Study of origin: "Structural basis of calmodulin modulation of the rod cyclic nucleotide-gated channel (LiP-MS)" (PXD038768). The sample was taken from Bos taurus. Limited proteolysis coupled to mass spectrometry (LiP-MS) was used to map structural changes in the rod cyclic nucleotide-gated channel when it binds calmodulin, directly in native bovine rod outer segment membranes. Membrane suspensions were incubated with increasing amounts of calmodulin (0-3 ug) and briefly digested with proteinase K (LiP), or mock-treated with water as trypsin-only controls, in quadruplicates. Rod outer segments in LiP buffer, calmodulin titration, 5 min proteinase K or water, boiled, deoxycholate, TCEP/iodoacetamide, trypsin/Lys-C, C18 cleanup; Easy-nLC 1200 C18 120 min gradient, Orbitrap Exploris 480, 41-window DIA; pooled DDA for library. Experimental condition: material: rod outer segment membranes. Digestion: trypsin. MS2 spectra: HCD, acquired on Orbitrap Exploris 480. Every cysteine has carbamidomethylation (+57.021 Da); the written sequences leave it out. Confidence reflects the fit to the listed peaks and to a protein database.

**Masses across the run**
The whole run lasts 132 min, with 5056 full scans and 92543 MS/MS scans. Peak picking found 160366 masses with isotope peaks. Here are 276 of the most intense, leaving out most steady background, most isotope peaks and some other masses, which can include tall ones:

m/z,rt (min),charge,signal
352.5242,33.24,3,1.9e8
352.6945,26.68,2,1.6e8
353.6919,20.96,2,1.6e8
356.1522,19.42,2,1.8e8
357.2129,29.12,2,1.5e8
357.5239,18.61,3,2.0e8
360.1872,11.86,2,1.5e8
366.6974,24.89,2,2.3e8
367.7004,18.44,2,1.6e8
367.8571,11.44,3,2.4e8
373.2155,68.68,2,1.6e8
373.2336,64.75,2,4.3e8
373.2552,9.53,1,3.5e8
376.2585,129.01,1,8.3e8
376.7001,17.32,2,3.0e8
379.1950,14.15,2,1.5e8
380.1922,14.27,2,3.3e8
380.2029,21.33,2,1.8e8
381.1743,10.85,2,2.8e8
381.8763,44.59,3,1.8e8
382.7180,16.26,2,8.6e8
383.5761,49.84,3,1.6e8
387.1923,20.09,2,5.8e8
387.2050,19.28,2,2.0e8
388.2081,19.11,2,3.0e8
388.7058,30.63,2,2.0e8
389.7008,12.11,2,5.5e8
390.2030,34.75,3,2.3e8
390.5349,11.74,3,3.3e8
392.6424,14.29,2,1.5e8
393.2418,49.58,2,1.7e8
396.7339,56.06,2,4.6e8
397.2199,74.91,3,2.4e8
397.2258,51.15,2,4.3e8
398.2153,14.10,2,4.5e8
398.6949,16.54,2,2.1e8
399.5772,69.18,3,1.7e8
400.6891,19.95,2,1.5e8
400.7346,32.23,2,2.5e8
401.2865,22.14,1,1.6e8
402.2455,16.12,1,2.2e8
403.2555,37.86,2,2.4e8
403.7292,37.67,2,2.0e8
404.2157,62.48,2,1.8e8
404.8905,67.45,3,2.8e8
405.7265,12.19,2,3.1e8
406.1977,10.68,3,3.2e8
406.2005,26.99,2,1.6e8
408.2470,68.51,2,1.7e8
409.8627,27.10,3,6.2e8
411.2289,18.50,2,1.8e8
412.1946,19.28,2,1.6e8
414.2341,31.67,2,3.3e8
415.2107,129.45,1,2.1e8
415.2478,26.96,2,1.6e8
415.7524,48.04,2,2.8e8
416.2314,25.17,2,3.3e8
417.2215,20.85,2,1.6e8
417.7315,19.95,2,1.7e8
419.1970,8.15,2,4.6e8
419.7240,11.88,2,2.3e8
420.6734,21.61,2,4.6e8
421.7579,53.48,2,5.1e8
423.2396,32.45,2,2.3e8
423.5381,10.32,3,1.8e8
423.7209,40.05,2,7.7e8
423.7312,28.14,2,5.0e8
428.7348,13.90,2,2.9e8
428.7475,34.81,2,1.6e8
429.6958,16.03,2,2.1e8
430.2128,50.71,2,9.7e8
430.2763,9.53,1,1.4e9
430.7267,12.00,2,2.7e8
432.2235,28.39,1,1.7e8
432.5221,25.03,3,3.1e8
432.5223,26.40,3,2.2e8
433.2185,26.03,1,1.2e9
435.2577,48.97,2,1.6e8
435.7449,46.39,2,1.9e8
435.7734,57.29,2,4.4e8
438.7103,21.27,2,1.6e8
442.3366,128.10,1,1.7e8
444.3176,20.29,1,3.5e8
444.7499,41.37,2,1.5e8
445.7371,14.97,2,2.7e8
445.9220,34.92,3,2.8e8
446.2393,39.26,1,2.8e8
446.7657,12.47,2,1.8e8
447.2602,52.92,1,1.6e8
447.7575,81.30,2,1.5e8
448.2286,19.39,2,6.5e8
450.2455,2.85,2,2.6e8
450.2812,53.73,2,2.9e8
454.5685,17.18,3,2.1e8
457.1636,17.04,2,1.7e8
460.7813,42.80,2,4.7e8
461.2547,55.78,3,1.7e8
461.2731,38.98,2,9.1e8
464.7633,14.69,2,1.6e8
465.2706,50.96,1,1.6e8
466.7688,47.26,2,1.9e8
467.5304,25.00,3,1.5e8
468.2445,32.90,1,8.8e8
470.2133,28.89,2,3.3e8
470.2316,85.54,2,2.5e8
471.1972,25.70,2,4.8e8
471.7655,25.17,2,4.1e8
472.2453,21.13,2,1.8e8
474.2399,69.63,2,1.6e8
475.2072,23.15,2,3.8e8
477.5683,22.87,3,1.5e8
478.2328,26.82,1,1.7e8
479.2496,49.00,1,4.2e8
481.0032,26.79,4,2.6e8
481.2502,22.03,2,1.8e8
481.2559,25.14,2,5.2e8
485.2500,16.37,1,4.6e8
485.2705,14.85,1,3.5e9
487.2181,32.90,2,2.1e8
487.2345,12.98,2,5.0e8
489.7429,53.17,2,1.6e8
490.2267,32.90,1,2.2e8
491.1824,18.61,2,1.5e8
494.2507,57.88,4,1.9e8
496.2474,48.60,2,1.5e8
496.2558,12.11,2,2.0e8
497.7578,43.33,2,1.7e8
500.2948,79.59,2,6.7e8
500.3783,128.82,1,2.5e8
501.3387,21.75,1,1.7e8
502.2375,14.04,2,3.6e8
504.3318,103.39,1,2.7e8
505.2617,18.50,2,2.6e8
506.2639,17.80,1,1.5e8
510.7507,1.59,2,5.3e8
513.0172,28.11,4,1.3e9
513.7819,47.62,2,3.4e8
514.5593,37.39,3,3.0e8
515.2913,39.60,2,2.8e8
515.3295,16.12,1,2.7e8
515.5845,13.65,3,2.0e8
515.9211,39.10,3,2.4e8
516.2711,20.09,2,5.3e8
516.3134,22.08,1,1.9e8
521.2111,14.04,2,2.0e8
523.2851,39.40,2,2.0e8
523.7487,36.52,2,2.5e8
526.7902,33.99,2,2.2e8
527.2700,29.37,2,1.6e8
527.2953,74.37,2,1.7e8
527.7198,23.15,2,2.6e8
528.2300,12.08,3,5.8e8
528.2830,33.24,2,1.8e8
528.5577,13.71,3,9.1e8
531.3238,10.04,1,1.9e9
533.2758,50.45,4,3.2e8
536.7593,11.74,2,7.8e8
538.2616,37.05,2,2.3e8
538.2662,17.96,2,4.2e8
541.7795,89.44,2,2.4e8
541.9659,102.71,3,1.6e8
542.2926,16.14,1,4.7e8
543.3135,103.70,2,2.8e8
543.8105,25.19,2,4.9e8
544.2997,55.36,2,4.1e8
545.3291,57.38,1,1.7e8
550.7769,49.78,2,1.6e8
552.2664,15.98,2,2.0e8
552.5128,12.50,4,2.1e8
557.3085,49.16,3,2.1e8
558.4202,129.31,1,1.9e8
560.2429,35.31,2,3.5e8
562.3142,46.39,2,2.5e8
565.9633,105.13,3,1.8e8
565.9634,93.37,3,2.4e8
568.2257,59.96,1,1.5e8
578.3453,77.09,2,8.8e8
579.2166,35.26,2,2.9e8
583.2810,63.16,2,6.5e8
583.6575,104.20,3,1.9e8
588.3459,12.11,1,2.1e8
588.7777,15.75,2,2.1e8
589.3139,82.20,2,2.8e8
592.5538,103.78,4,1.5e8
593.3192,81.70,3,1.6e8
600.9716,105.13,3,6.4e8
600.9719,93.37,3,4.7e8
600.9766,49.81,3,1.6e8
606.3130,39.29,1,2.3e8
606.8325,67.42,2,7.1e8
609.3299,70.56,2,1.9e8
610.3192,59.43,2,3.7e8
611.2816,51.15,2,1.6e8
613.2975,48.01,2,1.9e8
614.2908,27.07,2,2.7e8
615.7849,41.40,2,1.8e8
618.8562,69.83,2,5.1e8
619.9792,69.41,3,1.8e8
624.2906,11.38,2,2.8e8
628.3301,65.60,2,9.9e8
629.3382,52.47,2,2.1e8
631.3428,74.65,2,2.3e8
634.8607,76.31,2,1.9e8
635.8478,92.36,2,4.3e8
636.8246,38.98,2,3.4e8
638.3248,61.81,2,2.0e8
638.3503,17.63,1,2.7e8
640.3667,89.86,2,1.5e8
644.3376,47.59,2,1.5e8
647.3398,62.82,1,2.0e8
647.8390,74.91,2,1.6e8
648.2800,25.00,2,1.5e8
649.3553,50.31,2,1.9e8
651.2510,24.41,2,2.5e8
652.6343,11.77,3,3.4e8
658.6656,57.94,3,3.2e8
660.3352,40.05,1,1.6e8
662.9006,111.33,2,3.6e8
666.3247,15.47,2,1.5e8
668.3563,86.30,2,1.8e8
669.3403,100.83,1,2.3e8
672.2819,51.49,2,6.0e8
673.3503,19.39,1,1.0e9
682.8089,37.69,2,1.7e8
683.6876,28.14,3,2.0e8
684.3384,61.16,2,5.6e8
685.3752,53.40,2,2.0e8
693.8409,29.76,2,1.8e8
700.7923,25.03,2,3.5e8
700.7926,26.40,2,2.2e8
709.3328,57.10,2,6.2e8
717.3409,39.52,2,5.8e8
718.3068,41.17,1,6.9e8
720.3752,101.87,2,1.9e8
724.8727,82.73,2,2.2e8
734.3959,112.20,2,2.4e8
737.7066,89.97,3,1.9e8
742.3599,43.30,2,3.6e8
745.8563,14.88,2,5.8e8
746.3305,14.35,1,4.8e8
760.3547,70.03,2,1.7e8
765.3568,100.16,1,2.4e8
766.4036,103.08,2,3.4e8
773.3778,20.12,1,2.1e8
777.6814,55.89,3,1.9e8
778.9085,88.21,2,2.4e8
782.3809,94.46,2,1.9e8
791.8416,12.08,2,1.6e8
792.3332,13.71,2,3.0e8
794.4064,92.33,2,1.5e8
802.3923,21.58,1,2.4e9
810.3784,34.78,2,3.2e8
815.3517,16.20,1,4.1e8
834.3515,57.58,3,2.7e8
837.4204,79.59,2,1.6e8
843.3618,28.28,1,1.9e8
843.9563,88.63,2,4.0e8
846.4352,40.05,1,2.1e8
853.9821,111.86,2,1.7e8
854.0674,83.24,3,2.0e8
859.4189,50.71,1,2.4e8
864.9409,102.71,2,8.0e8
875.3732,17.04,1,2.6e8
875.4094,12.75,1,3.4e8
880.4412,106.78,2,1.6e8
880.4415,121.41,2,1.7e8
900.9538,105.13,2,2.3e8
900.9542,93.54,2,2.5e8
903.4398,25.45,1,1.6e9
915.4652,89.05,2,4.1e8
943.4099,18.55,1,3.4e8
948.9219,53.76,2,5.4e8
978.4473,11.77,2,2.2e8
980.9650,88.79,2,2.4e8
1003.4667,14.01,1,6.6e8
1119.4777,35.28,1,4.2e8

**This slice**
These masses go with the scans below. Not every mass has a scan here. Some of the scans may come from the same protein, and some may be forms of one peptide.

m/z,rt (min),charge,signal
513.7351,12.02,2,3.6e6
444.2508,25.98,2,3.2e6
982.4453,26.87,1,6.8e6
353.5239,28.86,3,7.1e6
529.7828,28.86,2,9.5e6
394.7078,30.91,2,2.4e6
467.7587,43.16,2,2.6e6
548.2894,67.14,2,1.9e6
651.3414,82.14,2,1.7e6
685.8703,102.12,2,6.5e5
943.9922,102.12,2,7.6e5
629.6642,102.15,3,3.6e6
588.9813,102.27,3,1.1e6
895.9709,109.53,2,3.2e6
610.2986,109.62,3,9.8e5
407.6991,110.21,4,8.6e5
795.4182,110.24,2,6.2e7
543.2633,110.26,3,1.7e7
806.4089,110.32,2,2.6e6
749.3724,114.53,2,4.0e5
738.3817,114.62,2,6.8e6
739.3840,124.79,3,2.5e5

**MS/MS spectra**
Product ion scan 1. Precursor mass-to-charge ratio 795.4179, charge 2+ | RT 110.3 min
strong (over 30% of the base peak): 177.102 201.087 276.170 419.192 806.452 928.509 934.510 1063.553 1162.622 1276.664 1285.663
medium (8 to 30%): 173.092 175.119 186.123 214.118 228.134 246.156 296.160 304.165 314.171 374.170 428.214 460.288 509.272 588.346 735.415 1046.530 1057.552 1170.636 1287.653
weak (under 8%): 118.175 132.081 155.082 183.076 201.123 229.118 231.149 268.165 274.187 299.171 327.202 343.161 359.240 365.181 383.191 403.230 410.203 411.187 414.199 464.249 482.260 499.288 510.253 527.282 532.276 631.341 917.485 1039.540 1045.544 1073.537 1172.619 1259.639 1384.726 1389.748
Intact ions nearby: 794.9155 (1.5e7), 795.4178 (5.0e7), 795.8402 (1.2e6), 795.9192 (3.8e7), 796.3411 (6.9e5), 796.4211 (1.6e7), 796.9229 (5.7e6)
Best candidate: EAINVEQAFQTIAR
P(correct): 0.99
Competing matches: -
What each peak is: {"1063.55": "y_9", "934.51": "y_8", "1276.66": "y_11", "201.09": "b_2", "806.45": "y_7", "1162.62": "y_10", "735.42": "y_6", "228.13": "IN internal", "175.12": "y_1", "588.35": "y_5", "186.12": "NV-CO internal", "428.21": "b_4", "173.09": "a_2", "460.29": "y_4", "246.16": "y_2", "214.12": "NV internal", "509.27": "b_5-H2O", "296.16": "b_3-H2O", "1046.53": "y_9-NH3", "314.17": "b_3", "1045.54": "y_9-H2O", "183.08": "b_2-H2O", "410.20": "b_4-H2O", "343.16": "NVE internal", "527.28": "b_5", "917.49": "y_8-NH3", "1259.64": "y_11-NH3", "411.19": "b_4-NH3", "532.28": "y_9^2", "299.17": "AIN internal", "359.24": "y_3", "327.20": "INV internal", "1389.75": "y_12", "510.25": "b_5-NH3", "229.12": "VE internal", "201.12": "VE-CO internal", "499.29": "a_5"}

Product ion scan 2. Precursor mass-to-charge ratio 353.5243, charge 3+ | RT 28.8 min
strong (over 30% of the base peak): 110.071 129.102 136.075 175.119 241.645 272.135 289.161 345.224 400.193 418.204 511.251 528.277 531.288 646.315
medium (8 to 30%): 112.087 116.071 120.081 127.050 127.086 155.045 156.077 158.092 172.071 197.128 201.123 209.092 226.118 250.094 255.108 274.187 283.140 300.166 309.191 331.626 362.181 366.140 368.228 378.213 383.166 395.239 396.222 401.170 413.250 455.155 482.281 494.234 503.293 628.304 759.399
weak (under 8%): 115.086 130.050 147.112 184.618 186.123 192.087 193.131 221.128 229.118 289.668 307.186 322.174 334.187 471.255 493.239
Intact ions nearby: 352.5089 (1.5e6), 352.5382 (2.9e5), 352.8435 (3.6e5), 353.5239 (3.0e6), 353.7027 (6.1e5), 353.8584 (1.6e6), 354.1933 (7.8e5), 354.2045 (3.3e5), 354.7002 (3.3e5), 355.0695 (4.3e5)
Best candidate: GNKIDLENR
P(correct): 0.99
Competing matches: -
What each peak is: {"418.20": "y_3", "289.16": "y_2", "175.12": "y_1", "400.19": "y_3-H2O", "646.32": "y_5", "531.29": "y_4", "528.28": "b_5", "272.14": "y_2-NH3", "511.25": "b_5-NH3", "283.14": "b_3-NH3", "759.40": "y_6", "201.12": "ID-CO internal", "158.09": "y_1-NH3", "396.22": "b_4-NH3", "413.25": "b_4", "112.09": "R-NH3 immonium", "395.24": "b_4-H2O", "300.17": "b_3", "155.05": "b_2-NH3", "172.07": "b_2", "628.30": "y_5-H2O", "229.12": "ID internal", "471.26": "NKID internal"}

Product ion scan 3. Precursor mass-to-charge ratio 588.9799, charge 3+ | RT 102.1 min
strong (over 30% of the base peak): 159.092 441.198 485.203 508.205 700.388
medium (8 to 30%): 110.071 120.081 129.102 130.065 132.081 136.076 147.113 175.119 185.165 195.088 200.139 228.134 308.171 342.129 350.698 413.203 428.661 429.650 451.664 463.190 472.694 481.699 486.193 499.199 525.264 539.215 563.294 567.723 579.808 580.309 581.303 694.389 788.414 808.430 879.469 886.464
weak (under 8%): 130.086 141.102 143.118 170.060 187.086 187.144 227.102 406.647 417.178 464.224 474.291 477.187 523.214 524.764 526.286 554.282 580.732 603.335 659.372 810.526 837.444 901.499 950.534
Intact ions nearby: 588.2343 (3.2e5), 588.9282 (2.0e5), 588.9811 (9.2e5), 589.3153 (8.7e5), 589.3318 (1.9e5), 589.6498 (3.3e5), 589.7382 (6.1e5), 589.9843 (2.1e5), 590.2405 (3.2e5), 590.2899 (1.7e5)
Best candidate: GHISSVLNAWPEDVIK
P(correct): 0.99
Competing matches: -
What each peak is: {"159.09": "W immonium", "700.39": "y_6", "441.20": "PEDV internal", "342.13": "PED internal", "195.09": "b_2", "581.30": "b_6", "563.29": "b_6-H2O", "879.47": "b_9", "110.07": "H immonium", "129.10": "y_1-H2O", "147.11": "y_1", "308.17": "b_3", "694.39": "b_7", "808.43": "b_8", "350.70": "y_6^2", "886.46": "y_7", "554.28": "PEDVI internal", "464.22": "b_5-H2O", "474.29": "y_4", "130.09": "y_1-NH3", "603.34": "y_5", "524.76": "b_10-NH3^2"}

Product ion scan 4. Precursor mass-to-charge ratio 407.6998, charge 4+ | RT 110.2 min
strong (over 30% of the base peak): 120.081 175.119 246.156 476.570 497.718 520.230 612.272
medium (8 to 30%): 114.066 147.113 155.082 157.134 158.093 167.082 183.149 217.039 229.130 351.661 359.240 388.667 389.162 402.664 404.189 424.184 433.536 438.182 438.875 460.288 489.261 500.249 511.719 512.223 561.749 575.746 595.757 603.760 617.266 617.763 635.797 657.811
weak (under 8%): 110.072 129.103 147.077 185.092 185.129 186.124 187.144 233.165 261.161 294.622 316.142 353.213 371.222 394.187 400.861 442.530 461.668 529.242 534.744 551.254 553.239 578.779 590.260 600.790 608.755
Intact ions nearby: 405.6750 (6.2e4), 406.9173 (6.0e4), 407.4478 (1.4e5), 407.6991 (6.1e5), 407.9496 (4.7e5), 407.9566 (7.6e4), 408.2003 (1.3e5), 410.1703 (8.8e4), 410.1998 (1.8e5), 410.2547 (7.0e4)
Compared with scan 1, the neutral mass is about 37.95 Da heavier. Shared peaks include that scan's y_1, y_2, y_3 and y_4. Moved by the same mass, divided by the ion's charge: scan 1's y_9^2 to 551.25.
Best candidate: EAINVEQAFQTIAR with a calcium ion in place of two protons (+37.947 Da) (unlocalised)
P(correct): 0.90
Competing matches: -
What each peak is: {"246.16": "y_2", "175.12": "y_1", "120.08": "F immonium", "359.24": "y_3", "460.29": "y_4", "657.81": "y_11^2", "229.13": "y_2-NH3", "158.09": "y_1-NH3", "551.25": "y_9^2", "600.79": "y_10^2"}

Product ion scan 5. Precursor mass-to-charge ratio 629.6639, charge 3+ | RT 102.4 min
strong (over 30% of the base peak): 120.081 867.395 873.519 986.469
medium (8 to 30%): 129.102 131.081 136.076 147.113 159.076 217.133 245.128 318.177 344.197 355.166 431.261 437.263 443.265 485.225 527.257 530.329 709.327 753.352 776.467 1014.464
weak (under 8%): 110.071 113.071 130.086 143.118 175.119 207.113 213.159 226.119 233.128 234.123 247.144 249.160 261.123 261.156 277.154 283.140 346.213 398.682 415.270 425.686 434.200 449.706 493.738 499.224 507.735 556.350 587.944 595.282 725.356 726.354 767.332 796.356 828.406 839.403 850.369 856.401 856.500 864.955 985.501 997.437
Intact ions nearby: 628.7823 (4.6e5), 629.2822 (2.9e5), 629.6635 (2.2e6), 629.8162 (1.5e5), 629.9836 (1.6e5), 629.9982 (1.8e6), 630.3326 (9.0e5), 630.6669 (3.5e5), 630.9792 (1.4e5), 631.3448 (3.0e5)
Best candidate: ASPRDPENFPFVVLGNK
P(correct): 0.99
Competing matches: -
What each peak is: {"120.08": "F immonium", "867.40": "b_8", "873.52": "y_8", "986.47": "a_9", "776.47": "y_7", "431.26": "y_4", "245.13": "FP internal", "437.26": "y_8^2", "530.33": "y_5", "217.13": "FP-CO internal", "129.10": "y_1-H2O", "1014.46": "b_9", "344.20": "PFV internal", "753.35": "b_7", "318.18": "y_3", "709.33": "PRDPEN internal", "131.08": "y_2^2", "159.08": "b_2", "443.27": "PFVV internal", "527.26": "b_5", "147.11": "y_1", "261.16": "y_2", "839.40": "a_8", "595.28": "PRDPE internal", "864.96": "y_15^2", "130.09": "y_1-NH3", "507.74": "b_9^2", "997.44": "b_9-NH3", "556.35": "PFVVL internal", "499.22": "b_9-NH3^2", "850.37": "b_8-NH3", "247.14": "FV internal", "725.36": "a_7", "425.69": "b_8-NH3^2", "434.20": "b_8^2", "856.50": "y_8-NH3", "346.21": "FVV internal", "213.16": "VL internal"}

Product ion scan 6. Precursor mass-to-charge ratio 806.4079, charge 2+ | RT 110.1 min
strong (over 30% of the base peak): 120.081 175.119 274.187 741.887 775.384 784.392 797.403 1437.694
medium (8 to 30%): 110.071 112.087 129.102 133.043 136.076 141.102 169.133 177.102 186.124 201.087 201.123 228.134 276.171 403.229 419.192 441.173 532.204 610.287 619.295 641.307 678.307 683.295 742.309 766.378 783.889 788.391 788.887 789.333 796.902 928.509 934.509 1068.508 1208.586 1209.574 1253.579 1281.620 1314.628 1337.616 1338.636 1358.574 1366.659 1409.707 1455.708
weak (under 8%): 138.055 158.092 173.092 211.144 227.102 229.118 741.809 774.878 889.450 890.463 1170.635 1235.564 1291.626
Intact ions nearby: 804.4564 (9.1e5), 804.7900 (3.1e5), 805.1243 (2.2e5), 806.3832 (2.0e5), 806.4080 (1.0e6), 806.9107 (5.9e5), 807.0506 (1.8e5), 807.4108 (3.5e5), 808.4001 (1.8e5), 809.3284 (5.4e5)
Best candidate: no peptide assigned

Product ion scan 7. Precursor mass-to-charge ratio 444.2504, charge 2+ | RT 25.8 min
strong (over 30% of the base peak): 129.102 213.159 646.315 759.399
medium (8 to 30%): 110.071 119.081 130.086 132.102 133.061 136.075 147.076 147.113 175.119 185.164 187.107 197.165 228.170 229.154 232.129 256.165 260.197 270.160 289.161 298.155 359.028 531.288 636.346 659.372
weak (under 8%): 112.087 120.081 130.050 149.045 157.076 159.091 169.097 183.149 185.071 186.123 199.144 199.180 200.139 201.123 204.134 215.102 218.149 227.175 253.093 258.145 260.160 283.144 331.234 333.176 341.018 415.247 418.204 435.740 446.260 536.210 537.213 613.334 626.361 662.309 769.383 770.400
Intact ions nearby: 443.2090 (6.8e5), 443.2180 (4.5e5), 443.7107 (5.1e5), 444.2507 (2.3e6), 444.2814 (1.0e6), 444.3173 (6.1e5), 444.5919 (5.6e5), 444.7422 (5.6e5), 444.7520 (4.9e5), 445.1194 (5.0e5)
Compared with scan 2, the neutral mass is about 171.06 Da lighter. The peaks in common include that scan's y_1, y_2, y_3, y_4, y_5 and y_6.
Best candidate: KIDLENR
P(correct): 0.98
Competing matches: -
What each peak is: {"646.32": "y_5", "759.40": "y_6", "531.29": "y_4", "175.12": "y_1", "289.16": "y_2", "435.74": "precursor-NH3^2", "418.20": "y_3", "112.09": "R-NH3 immonium"}

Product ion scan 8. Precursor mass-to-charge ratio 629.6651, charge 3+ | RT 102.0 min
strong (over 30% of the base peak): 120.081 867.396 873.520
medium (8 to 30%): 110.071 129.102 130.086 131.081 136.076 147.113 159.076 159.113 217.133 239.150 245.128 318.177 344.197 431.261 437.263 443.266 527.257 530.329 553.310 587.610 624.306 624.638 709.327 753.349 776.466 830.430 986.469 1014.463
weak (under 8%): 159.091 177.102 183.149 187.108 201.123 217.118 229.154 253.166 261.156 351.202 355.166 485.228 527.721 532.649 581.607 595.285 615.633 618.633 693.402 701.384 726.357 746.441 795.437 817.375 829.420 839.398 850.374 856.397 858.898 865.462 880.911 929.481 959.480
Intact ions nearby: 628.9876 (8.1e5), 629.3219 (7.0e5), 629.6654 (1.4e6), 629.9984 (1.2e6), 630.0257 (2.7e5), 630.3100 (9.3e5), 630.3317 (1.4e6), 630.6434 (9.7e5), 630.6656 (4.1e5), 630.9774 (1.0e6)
Same precursor as scan 5 and at about the same time. The peaks in common include that scan's y_2, y_2^2, y_3, y_4, y_5, y_7, y_8 and y_8^2.
Best candidate: ASPRDPENFPFVVLGNK
P(correct): 0.99
Competing matches: -
What each peak is: {"120.08": "F immonium", "867.40": "b_8", "873.52": "y_8", "986.47": "a_9", "129.10": "y_1-H2O", "431.26": "y_4", "776.47": "y_7", "1014.46": "b_9", "245.13": "FP internal", "437.26": "y_8^2", "624.31": "b_6", "217.13": "FP-CO internal", "530.33": "y_5", "147.11": "y_1", "344.20": "PFV internal", "753.35": "b_7", "131.08": "y_2^2", "318.18": "y_3", "709.33": "PRDPEN internal", "443.27": "PFVV internal", "159.08": "b_2", "527.26": "b_5", "130.09": "y_1-NH3", "261.16": "y_2", "595.29": "PRDPE internal", "850.37": "b_8-NH3", "839.40": "a_8"}

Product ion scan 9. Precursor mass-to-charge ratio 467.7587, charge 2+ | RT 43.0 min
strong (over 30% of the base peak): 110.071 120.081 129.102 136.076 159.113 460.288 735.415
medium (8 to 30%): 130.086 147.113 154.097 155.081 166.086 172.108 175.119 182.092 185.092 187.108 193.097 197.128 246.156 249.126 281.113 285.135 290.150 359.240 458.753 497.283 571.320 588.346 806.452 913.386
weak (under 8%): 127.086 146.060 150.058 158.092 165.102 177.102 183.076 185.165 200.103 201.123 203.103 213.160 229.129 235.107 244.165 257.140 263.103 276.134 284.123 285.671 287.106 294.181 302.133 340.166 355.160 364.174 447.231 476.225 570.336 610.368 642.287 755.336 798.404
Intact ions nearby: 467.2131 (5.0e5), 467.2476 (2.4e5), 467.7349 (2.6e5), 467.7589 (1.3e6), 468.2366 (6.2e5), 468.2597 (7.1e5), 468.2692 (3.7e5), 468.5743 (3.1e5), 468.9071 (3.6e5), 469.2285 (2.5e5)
Compared with scan 1, this peptide measures about 655.32 Da lighter. Recurring here: that scan's y_1, y_2, y_3, y_4, y_5, y_6 and y_7.
Best candidate: QAFQTIAR
P(correct): 0.99
Competing matches: -
What each peak is: {"120.08": "F immonium", "735.42": "y_6", "460.29": "y_4", "458.75": "precursor-H2O^2", "588.35": "y_5", "175.12": "y_1", "571.32": "y_5-NH3", "182.09": "b_2-H2O", "172.11": "a_2", "806.45": "y_7", "246.16": "y_2", "359.24": "y_3", "200.10": "b_2", "276.13": "FQ internal", "158.09": "y_1-NH3", "570.34": "y_5-H2O", "229.13": "y_2-NH3", "183.08": "b_2-NH3", "285.67": "y_5-H2O^2"}

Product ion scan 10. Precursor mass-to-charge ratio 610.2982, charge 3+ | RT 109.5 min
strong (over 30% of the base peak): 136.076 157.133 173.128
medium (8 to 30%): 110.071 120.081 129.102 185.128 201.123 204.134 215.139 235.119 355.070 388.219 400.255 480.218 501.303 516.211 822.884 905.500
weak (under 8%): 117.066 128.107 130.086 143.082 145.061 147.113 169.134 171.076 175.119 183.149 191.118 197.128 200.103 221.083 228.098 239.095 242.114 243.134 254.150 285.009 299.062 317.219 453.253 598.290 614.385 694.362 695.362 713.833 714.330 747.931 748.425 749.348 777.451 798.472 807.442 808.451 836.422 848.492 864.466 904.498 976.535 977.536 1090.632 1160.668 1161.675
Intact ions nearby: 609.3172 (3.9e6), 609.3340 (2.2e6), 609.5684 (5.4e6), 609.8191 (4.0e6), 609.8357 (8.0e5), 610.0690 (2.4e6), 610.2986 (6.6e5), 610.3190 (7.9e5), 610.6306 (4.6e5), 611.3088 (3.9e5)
Best candidate: AIFASGSPFDPVTLPSGK with a calcium ion in place of two protons (+37.947 Da) (unlocalised)
P(correct): 0.90
Competing matches: -
What each peak is: {"157.13": "a_2", "120.08": "F immonium", "822.88": "y_16^2", "388.22": "y_4", "129.10": "y_1-H2O", "204.13": "y_2", "501.30": "y_5", "185.13": "b_2", "798.47": "y_8", "147.11": "y_1", "749.35": "y_15^2", "714.33": "y_14^2 iso1", "713.83": "y_14^2", "242.11": "GSP internal", "130.09": "y_1-NH3", "598.29": "y_11^2"}

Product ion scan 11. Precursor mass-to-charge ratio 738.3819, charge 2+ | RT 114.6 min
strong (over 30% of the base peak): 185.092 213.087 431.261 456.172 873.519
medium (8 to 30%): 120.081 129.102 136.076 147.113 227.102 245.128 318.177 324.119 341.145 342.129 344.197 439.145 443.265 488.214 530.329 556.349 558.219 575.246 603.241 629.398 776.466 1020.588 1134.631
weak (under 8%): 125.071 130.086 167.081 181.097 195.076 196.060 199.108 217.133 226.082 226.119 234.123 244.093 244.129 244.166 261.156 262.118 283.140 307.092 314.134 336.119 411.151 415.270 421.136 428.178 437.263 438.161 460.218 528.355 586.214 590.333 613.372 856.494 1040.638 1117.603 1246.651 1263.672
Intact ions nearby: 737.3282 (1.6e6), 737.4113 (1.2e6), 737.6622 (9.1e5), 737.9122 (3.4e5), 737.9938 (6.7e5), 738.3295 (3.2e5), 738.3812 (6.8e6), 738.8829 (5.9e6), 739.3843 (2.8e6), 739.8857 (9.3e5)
Compared with scan 5, the neutral mass is about 411.22 Da lighter. Shared peaks include scan 5's y_1, y_2, y_3, y_4, y_5, y_7, y_8 and y_8^2. Moved by the same mass: scan 5's b_7 to 342.13 (b_3 here), b_8 to 456.17 (b_4 here), b_9 to 603.24 (b_5 here).
Best candidate: DPENFPFVVLGNK
P(correct): 0.99
Competing matches: -
What each peak is: {"873.52": "y_8", "185.09": "a_2", "431.26": "y_4", "456.17": "b_4", "213.09": "b_2", "120.08": "F immonium", "342.13": "b_3", "530.33": "y_5", "318.18": "y_3", "344.20": "PFV internal", "603.24": "b_5", "129.10": "y_1-H2O", "1020.59": "y_9", "443.27": "PFVV internal", "1134.63": "y_10", "629.40": "y_6", "245.13": "FP internal", "324.12": "b_3-H2O", "341.15": "PEN internal", "227.10": "PE internal", "439.15": "b_4-NH3", "776.47": "y_7", "147.11": "y_1", "575.25": "a_5", "488.21": "PENF internal", "556.35": "PFVVL internal", "1263.67": "y_11", "244.09": "EN internal", "437.26": "y_8^2", "195.08": "b_2-H2O", "261.16": "y_2", "199.11": "PE-CO internal", "856.49": "y_8-NH3", "438.16": "b_4-H2O", "217.13": "FP-CO internal", "586.21": "b_5-NH3", "226.08": "EN-H2O internal", "1246.65": "y_11-NH3", "428.18": "a_4", "613.37": "PFVVLG internal", "1117.60": "y_10-NH3", "262.12": "NF internal", "130.09": "y_1-NH3", "314.13": "a_3", "234.12": "NF-CO internal", "244.13": "y_2-NH3"}

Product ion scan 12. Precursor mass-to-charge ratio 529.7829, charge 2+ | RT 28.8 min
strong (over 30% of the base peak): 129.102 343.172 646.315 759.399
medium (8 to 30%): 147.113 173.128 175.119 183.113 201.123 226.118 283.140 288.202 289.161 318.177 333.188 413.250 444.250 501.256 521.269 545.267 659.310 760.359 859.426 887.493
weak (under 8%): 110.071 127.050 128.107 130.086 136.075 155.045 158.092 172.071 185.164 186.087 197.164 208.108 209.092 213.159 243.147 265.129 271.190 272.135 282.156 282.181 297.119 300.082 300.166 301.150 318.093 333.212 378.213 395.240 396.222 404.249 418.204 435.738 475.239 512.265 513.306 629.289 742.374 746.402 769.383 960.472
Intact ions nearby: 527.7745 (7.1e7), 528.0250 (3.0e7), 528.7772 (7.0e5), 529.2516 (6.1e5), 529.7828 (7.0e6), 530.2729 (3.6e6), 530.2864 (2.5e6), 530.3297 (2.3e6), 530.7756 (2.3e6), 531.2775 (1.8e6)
Same neutral mass as scan 2, at another charge and at about the same time. Recurring here: that scan's b_2, b_3, b_4, y_1, y_2, y_3, y_5 and y_6.
Best candidate: GNKIDLENR
P(correct): 0.99
Competing matches: -
What each peak is: {"646.32": "y_5", "759.40": "y_6", "283.14": "b_3-NH3", "521.27": "precursor-NH3^2", "289.16": "y_2", "175.12": "y_1", "444.25": "y_7^2", "887.49": "y_7", "413.25": "b_4", "418.20": "y_3", "396.22": "b_4-NH3", "172.07": "b_2", "282.16": "b_3-H2O", "272.14": "y_2-NH3", "629.29": "y_5-NH3", "300.17": "b_3", "395.24": "b_4-H2O", "158.09": "y_1-NH3", "155.05": "b_2-NH3", "435.74": "y_7-NH3^2", "742.37": "y_6-NH3", "243.15": "NK internal"}

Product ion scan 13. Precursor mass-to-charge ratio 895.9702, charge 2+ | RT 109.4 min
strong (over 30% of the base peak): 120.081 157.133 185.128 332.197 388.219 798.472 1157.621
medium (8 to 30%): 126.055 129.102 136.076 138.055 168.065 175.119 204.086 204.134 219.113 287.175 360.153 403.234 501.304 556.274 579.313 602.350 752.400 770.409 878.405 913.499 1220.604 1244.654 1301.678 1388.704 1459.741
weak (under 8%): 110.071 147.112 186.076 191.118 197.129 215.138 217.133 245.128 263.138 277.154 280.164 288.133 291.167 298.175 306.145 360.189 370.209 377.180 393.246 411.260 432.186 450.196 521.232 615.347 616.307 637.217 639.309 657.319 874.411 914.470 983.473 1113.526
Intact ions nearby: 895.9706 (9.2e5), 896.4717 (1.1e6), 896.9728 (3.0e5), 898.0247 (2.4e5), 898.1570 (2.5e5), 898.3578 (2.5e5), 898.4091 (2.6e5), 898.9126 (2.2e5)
Relative to scan 10, the neutral mass is about 37.95 Da lighter. The peaks in common include that scan's b_2, y_1, y_2, y_4, y_5 and y_8. Moved by the same mass, divided by the ion's charge: scan 10's y_11^2 to 579.31.
Best candidate: AIFASGSPFDPVTLPSGK
P(correct): 0.99
Competing matches: -
What each peak is: {"388.22": "y_4", "798.47": "y_8", "1157.62": "y_11", "120.08": "F immonium", "332.20": "b_3", "185.13": "b_2", "157.13": "a_2", "602.35": "y_6", "1388.70": "y_14", "360.15": "PFD internal", "1301.68": "y_13", "501.30": "y_5", "219.11": "FA internal", "913.50": "y_9", "204.13": "y_2", "129.10": "y_1-H2O", "579.31": "y_11^2", "403.23": "b_4", "1244.65": "y_12", "556.27": "PFDPV internal", "1459.74": "y_15", "370.21": "y_4-H2O", "616.31": "b_7-H2O", "191.12": "FA-CO internal", "306.15": "FAS internal", "280.16": "PVT-H2O internal", "291.17": "y_3", "411.26": "PVTL internal", "197.13": "PV internal", "298.18": "PVT internal", "288.13": "FAS-H2O internal", "147.11": "y_1", "217.13": "PF-CO internal", "215.14": "TL internal", "245.13": "PF internal"}

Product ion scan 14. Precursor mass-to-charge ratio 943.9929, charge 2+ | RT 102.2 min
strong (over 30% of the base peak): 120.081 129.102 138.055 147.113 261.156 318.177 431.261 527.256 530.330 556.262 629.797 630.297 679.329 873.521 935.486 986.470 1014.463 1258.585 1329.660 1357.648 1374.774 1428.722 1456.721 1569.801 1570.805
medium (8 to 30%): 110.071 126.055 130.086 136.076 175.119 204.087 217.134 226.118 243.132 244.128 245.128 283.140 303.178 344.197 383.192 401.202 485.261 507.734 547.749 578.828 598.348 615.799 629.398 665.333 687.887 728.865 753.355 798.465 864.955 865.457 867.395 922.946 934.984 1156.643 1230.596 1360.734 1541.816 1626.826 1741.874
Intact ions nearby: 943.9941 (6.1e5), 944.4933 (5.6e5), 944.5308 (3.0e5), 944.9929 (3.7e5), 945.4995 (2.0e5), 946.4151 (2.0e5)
Same neutral mass as scan 5, in a different charge state and at about the same time. The peaks in common include that scan's b_9^2, y_1, y_2, y_3, y_4, y_5, y_8 and y_15^2.
Best candidate: ASPRDPENFPFVVLGNK
P(correct): 0.99
Competing matches: -
What each peak is: {"431.26": "y_4", "1014.46": "b_9", "318.18": "y_3", "129.10": "y_1-H2O", "1456.72": "b_13", "527.26": "b_5", "556.26": "b_10^2", "1357.65": "b_12", "530.33": "y_5", "630.30": "b_11^2 iso1", "679.33": "b_12^2", "629.80": "b_11^2", "261.16": "y_2", "1258.59": "b_11", "1428.72": "a_13", "147.11": "y_1", "1329.66": "a_12", "1570.81": "b_14 iso1", "986.47": "a_9", "1569.80": "b_14", "873.52": "y_8", "935.49": "precursor-NH3^2", "120.08": "F immonium", "245.13": "FP internal", "867.40": "b_8", "1541.82": "a_14", "344.20": "PFV internal", "507.73": "b_9^2", "1626.83": "b_15", "130.09": "y_1-NH3", "1360.73": "y_12", "865.46": "y_15^2 iso1", "244.13": "y_2-NH3", "629.40": "y_6", "864.96": "y_15^2", "753.36": "b_7", "217.13": "FP-CO internal", "1230.60": "a_11", "728.87": "b_13^2", "934.98": "precursor-H2O^2", "547.75": "b_10-NH3^2"}

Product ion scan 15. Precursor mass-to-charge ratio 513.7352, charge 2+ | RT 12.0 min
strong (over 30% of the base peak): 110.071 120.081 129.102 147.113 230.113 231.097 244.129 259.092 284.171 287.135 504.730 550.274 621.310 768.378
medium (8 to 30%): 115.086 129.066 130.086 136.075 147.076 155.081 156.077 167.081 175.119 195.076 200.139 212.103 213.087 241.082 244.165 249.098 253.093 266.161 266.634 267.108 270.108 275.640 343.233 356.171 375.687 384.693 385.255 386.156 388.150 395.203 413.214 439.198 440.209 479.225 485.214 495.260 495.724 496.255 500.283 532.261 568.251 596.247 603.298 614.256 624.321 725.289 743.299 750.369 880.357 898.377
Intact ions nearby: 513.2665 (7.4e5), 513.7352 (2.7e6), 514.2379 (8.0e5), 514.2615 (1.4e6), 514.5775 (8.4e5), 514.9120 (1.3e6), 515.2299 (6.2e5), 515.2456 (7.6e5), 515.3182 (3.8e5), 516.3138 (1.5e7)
Best candidate: EEFAHEHK
P(correct): 0.99
Competing matches: -
What each peak is: {"120.08": "F immonium", "110.07": "H immonium", "129.10": "y_1-H2O", "231.10": "a_2", "147.11": "y_1", "768.38": "y_6", "284.17": "y_2", "621.31": "y_5", "259.09": "b_2", "504.73": "precursor-H2O^2", "550.27": "y_4", "130.09": "y_1-NH3", "267.11": "HE internal", "241.08": "b_2-H2O", "266.16": "y_2-H2O", "596.25": "b_5-H2O", "725.29": "b_6-H2O", "413.21": "y_3", "395.20": "y_3-H2O", "485.21": "EFAH internal", "384.69": "y_6^2", "388.15": "b_3-H2O", "880.36": "b_7", "440.21": "y_7-H2O^2", "266.63": "y_4-H2O^2", "532.26": "y_4-H2O", "743.30": "b_6", "249.10": "HE-H2O internal", "614.26": "b_5", "375.69": "y_6-H2O^2", "750.37": "y_6-H2O", "275.64": "y_4^2", "603.30": "y_5-H2O", "356.17": "FAH internal"}

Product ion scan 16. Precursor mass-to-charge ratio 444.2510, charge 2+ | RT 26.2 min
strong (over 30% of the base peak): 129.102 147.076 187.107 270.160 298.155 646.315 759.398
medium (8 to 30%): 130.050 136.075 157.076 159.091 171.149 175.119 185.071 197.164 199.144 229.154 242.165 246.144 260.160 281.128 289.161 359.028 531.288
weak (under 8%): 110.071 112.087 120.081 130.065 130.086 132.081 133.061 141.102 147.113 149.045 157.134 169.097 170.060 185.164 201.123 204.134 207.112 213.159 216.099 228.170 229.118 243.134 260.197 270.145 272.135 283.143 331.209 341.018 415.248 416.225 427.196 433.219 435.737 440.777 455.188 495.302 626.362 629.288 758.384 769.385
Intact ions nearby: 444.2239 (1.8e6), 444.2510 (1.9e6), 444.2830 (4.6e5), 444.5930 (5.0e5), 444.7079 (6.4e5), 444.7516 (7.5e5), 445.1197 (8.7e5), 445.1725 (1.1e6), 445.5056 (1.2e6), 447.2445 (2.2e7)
The same precursor as scan 7 and at about the same time. Recurring here: that scan's y_1, y_2, y_4, y_5 and y_6.
Best candidate: KIDLENR
P(correct): 0.90
Competing matches: KLDELNR [0.05]
The evidence is split between these peptides.
What each peak is, taking the likeliest candidate: {"646.32": "y_5", "759.40": "y_6", "531.29": "y_4", "175.12": "y_1", "289.16": "y_2", "435.74": "precursor-NH3^2", "272.14": "y_2-NH3", "112.09": "R-NH3 immonium", "629.29": "y_5-NH3"}

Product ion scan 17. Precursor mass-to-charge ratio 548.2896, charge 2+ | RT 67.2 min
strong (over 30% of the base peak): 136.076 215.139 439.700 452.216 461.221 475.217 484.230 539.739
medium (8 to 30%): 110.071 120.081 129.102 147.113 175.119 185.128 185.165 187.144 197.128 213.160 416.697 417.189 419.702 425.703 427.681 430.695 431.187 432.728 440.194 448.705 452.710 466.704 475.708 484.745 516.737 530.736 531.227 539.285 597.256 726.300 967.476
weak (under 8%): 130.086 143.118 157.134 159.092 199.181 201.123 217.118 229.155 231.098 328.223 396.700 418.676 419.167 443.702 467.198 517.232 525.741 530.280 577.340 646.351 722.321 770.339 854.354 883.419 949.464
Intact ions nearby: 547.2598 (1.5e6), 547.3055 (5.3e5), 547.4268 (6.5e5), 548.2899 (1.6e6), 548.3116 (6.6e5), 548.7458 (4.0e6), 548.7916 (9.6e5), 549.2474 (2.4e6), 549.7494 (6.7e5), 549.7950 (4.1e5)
Best candidate: VIILGDSGVGK + a calcium ion in place of two protons (+37.947 Da) (site open)
P(correct): 0.35
Competing matches: -
What each peak is: {"539.29": "precursor-H2O^2", "185.17": "a_2", "129.10": "y_1-H2O", "213.16": "b_2", "147.11": "y_1", "949.46": "b_10", "770.34": "y_8", "130.09": "y_1-NH3", "883.42": "y_9"}

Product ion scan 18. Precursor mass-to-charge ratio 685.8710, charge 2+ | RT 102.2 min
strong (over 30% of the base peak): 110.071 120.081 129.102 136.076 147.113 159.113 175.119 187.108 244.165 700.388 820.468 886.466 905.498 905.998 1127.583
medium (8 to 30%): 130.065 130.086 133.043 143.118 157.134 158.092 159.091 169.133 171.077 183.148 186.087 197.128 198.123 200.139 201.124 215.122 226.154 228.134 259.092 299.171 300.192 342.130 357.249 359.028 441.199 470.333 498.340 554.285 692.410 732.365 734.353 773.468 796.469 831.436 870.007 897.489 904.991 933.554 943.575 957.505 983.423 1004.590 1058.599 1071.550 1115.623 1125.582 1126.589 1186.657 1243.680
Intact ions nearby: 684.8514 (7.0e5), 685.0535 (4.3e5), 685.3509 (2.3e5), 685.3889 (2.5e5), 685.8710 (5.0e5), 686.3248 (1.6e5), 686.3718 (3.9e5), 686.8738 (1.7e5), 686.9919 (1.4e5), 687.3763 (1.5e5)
Compared with scan 3, this peptide measures about 394.19 Da lighter. Recurring here: scan 3's y_1, y_6 and y_7. Shifted by that mass: scan 3's b_6 to 187.11 (b_2 here), b_7 to 300.19 (b_3 here).
Best candidate: SVLNAWPEDVIK
P(correct): 0.99
Competing matches: -
What each peak is: {"700.39": "y_6", "159.11": "a_2", "187.11": "b_2", "129.10": "y_1-H2O", "147.11": "y_1", "886.47": "y_7", "159.09": "W immonium", "1071.55": "y_9", "441.20": "PEDV internal", "299.17": "LNA internal", "957.51": "y_8", "130.09": "y_1-NH3", "342.13": "PED internal", "554.29": "PEDVI internal", "300.19": "b_3"}

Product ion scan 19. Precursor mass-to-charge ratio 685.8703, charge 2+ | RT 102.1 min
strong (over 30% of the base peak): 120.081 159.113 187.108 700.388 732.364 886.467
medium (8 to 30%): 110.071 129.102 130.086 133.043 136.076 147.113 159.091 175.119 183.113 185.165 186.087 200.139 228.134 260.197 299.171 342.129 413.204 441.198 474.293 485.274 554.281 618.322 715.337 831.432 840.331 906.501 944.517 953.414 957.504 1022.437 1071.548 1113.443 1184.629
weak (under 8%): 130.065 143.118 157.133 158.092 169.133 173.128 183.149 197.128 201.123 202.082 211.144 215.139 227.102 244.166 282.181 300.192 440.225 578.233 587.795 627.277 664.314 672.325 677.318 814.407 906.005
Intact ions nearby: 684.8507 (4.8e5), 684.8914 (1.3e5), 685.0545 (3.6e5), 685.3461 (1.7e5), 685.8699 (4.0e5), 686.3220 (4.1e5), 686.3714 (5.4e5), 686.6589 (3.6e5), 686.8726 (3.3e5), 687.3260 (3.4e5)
The same precursor as scan 18 and at about the same time. Shared peaks include that scan's b_2, b_3, y_1, y_6, y_7, y_8 and y_9.
Best candidate: SVLNAWPEDVIK
P(correct): 0.99
Competing matches: -
What each peak is: {"700.39": "y_6", "159.11": "a_2", "187.11": "b_2", "886.47": "y_7", "441.20": "PEDV internal", "957.50": "y_8", "129.10": "y_1-H2O", "1071.55": "y_9", "147.11": "y_1", "159.09": "W immonium", "342.13": "PED internal", "299.17": "LNA internal", "554.28": "PEDVI internal", "485.27": "b_5", "474.29": "y_4", "1184.63": "y_10", "130.09": "y_1-NH3", "260.20": "y_2", "300.19": "b_3", "282.18": "b_3-H2O"}

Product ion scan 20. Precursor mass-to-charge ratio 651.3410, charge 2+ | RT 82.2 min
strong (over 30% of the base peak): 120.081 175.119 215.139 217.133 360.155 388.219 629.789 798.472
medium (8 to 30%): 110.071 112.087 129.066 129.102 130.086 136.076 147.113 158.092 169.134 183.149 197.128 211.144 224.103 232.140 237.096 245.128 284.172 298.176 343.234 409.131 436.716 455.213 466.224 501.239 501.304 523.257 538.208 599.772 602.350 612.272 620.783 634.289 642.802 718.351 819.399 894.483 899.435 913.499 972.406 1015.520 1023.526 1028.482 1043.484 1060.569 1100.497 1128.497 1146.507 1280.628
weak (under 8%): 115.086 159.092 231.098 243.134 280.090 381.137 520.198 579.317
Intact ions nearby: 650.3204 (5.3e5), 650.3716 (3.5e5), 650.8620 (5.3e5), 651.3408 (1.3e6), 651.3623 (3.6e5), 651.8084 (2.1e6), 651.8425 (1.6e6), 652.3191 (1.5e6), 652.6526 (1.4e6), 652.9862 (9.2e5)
Relative to scan 13, the neutral mass is about 489.26 Da lighter. The peaks in common include scan 13's y_1, y_4, y_5, y_6, y_8, y_9 and y_11^2.
Best candidate: GSPFDPVTLPSGK
P(correct): 0.99
Competing matches: -
What each peak is: {"388.22": "y_4", "798.47": "y_8", "360.16": "PFD internal", "120.08": "F immonium", "913.50": "y_9", "129.10": "y_1-H2O", "147.11": "y_1", "1060.57": "y_10", "602.35": "y_6", "130.09": "y_1-NH3", "224.10": "b_3-H2O", "501.30": "y_5", "298.18": "PVT internal", "579.32": "y_11^2"}

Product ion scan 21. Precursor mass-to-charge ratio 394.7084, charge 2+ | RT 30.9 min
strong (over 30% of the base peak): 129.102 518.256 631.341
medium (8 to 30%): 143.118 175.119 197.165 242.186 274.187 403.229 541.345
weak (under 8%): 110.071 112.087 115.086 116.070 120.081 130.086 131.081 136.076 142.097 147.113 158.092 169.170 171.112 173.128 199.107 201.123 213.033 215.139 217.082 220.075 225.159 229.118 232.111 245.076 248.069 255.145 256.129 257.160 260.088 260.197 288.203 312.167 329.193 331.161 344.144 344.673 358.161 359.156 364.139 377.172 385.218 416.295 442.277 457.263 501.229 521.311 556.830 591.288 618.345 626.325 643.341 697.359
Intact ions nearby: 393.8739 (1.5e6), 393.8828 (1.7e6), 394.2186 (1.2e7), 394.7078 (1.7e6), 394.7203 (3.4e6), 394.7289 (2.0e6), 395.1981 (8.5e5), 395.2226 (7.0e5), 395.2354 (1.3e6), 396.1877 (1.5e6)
Best candidate: SCVLGPR
P(correct): 0.70
Competing matches: -
What each peak is: {"175.12": "y_1", "541.35": "y_5", "442.28": "y_4", "248.07": "b_2", "329.19": "y_3", "158.09": "y_1-NH3", "312.17": "y_3-NH3", "220.08": "a_2", "112.09": "R-NH3 immonium", "255.15": "y_2-NH3"}

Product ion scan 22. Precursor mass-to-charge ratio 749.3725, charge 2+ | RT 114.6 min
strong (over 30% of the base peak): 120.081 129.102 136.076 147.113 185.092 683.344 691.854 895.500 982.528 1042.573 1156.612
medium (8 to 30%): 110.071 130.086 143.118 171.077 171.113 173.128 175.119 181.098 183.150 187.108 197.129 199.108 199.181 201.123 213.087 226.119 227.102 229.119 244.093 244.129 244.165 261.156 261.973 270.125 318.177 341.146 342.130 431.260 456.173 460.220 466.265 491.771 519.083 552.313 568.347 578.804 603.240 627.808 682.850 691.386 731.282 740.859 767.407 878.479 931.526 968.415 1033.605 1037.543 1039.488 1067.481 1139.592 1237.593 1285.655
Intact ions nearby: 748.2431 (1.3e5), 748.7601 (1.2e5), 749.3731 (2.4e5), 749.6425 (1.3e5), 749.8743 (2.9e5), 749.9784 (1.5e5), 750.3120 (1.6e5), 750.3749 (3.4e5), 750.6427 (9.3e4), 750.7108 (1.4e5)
Best candidate: not identified

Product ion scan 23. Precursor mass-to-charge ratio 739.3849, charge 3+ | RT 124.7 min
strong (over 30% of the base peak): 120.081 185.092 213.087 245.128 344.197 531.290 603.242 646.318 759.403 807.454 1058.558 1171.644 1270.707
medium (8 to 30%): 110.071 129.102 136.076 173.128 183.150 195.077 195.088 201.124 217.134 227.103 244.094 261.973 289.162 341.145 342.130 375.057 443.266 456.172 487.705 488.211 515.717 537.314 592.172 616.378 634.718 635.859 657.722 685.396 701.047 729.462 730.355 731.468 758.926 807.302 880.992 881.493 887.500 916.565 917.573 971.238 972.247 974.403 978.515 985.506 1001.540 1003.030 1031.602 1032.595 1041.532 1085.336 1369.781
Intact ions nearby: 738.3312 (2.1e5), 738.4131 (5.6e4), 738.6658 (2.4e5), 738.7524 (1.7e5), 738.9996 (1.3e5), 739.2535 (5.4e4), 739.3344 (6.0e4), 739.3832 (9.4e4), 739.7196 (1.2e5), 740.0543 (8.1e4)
Compared with scan 11, this peptide measures about 740.38 Da heavier. Recurring here: that scan's b_2, b_3, b_4 and b_5. Shifted by that mass: that scan's y_1 to 887.50 (y_7 here), y_2 to 1001.54 (y_8 here), y_3 to 1058.56 (y_9 here), y_4 to 1171.64 (y_10 here), y_5 to 1270.71 (y_11 here).
Best candidate: DPENFPFVVLGNKIDLENR
P(correct): 0.99
Competing matches: -
What each peak is: {"807.45": "y_14^2", "1058.56": "y_9", "1171.64": "y_10", "120.08": "F immonium", "1270.71": "y_11", "213.09": "b_2", "185.09": "a_2", "344.20": "PFV internal", "531.29": "y_4", "759.40": "y_6", "245.13": "FP internal", "646.32": "y_5", "603.24": "b_5", "456.17": "b_4", "342.13": "b_3", "635.86": "y_11^2", "289.16": "y_2", "217.13": "FP-CO internal", "443.27": "PFVV internal", "881.49": "y_15^2 iso1", "685.40": "y_12^2", "195.08": "b_2-H2O", "227.10": "PE internal", "880.99": "y_15^2", "1369.78": "y_12", "1041.53": "y_9-NH3", "1001.54": "y_8", "758.93": "y_13^2", "887.50": "y_7", "701.05": "y_18^3", "244.09": "EN internal", "341.15": "PEN internal", "488.21": "PENF internal"}

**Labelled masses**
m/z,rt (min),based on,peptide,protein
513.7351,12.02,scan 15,EEFAHEHK,ME1
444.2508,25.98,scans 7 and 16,KIDLENR,RAB7A
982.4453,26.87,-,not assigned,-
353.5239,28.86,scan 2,GNKIDLENR,RAB7A
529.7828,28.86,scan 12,GNKIDLENR,RAB7A
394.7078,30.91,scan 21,SCVLGPR (uncertain),"ABHD16A, if the peptide is right"
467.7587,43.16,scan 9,QAFQTIAR,a variant or close relative of RAB7A
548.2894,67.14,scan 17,"VIILGDSGVGK, carrying a calcium ion in place of two protons (+37.947 Da) at an undetermined site (only a guess)","RAB7A, if the peptide is right"
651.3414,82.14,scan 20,GSPFDPVTLPSGK,ME1
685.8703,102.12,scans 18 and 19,SVLNAWPEDVIK,ME1
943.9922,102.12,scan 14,ASPRDPENFPFVVLGNK,RAB7A
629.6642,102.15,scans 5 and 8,ASPRDPENFPFVVLGNK,RAB7A
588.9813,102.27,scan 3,GHISSVLNAWPEDVIK,ME1
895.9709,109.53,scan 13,AIFASGSPFDPVTLPSGK,ME1
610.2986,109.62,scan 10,AIFASGSPFDPVTLPSGK with a calcium ion in place of two protons (+37.947 Da) (unlocalised),ME1
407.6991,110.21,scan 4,EAINVEQAFQTIAR with a calcium ion in place of two protons (+37.947 Da) (unlocalised),a variant or close relative of RAB7A
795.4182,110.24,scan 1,EAINVEQAFQTIAR,a variant or close relative of RAB7A
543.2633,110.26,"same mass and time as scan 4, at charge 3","EAINVEQAFQTIAR and a calcium ion in place of two protons (+37.947 Da), position not fixed by the fragments",a variant or close relative of RAB7A
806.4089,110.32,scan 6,not assigned,-
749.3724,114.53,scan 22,not assigned,-
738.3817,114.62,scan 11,DPENFPFVVLGNK,RAB7A
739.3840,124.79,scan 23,DPENFPFVVLGNKIDLENR,RAB7A

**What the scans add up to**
- Scans 1, 2, 4, 5, 7, 8, 9, 11, 12, 14, 16 and 23: 7 peptides of Ras-related protein Rab-7a (RAB7A, Q3T0F5) or of its close relatives. Scan 17 may belong here too.
- Scans 3, 10, 13, 15, 18, 19 and 20: 5 peptides of Malic enzyme (ME1, B8Y898). These scans cover residues 131-146, 352-359 and 428-445 of its 571 residues.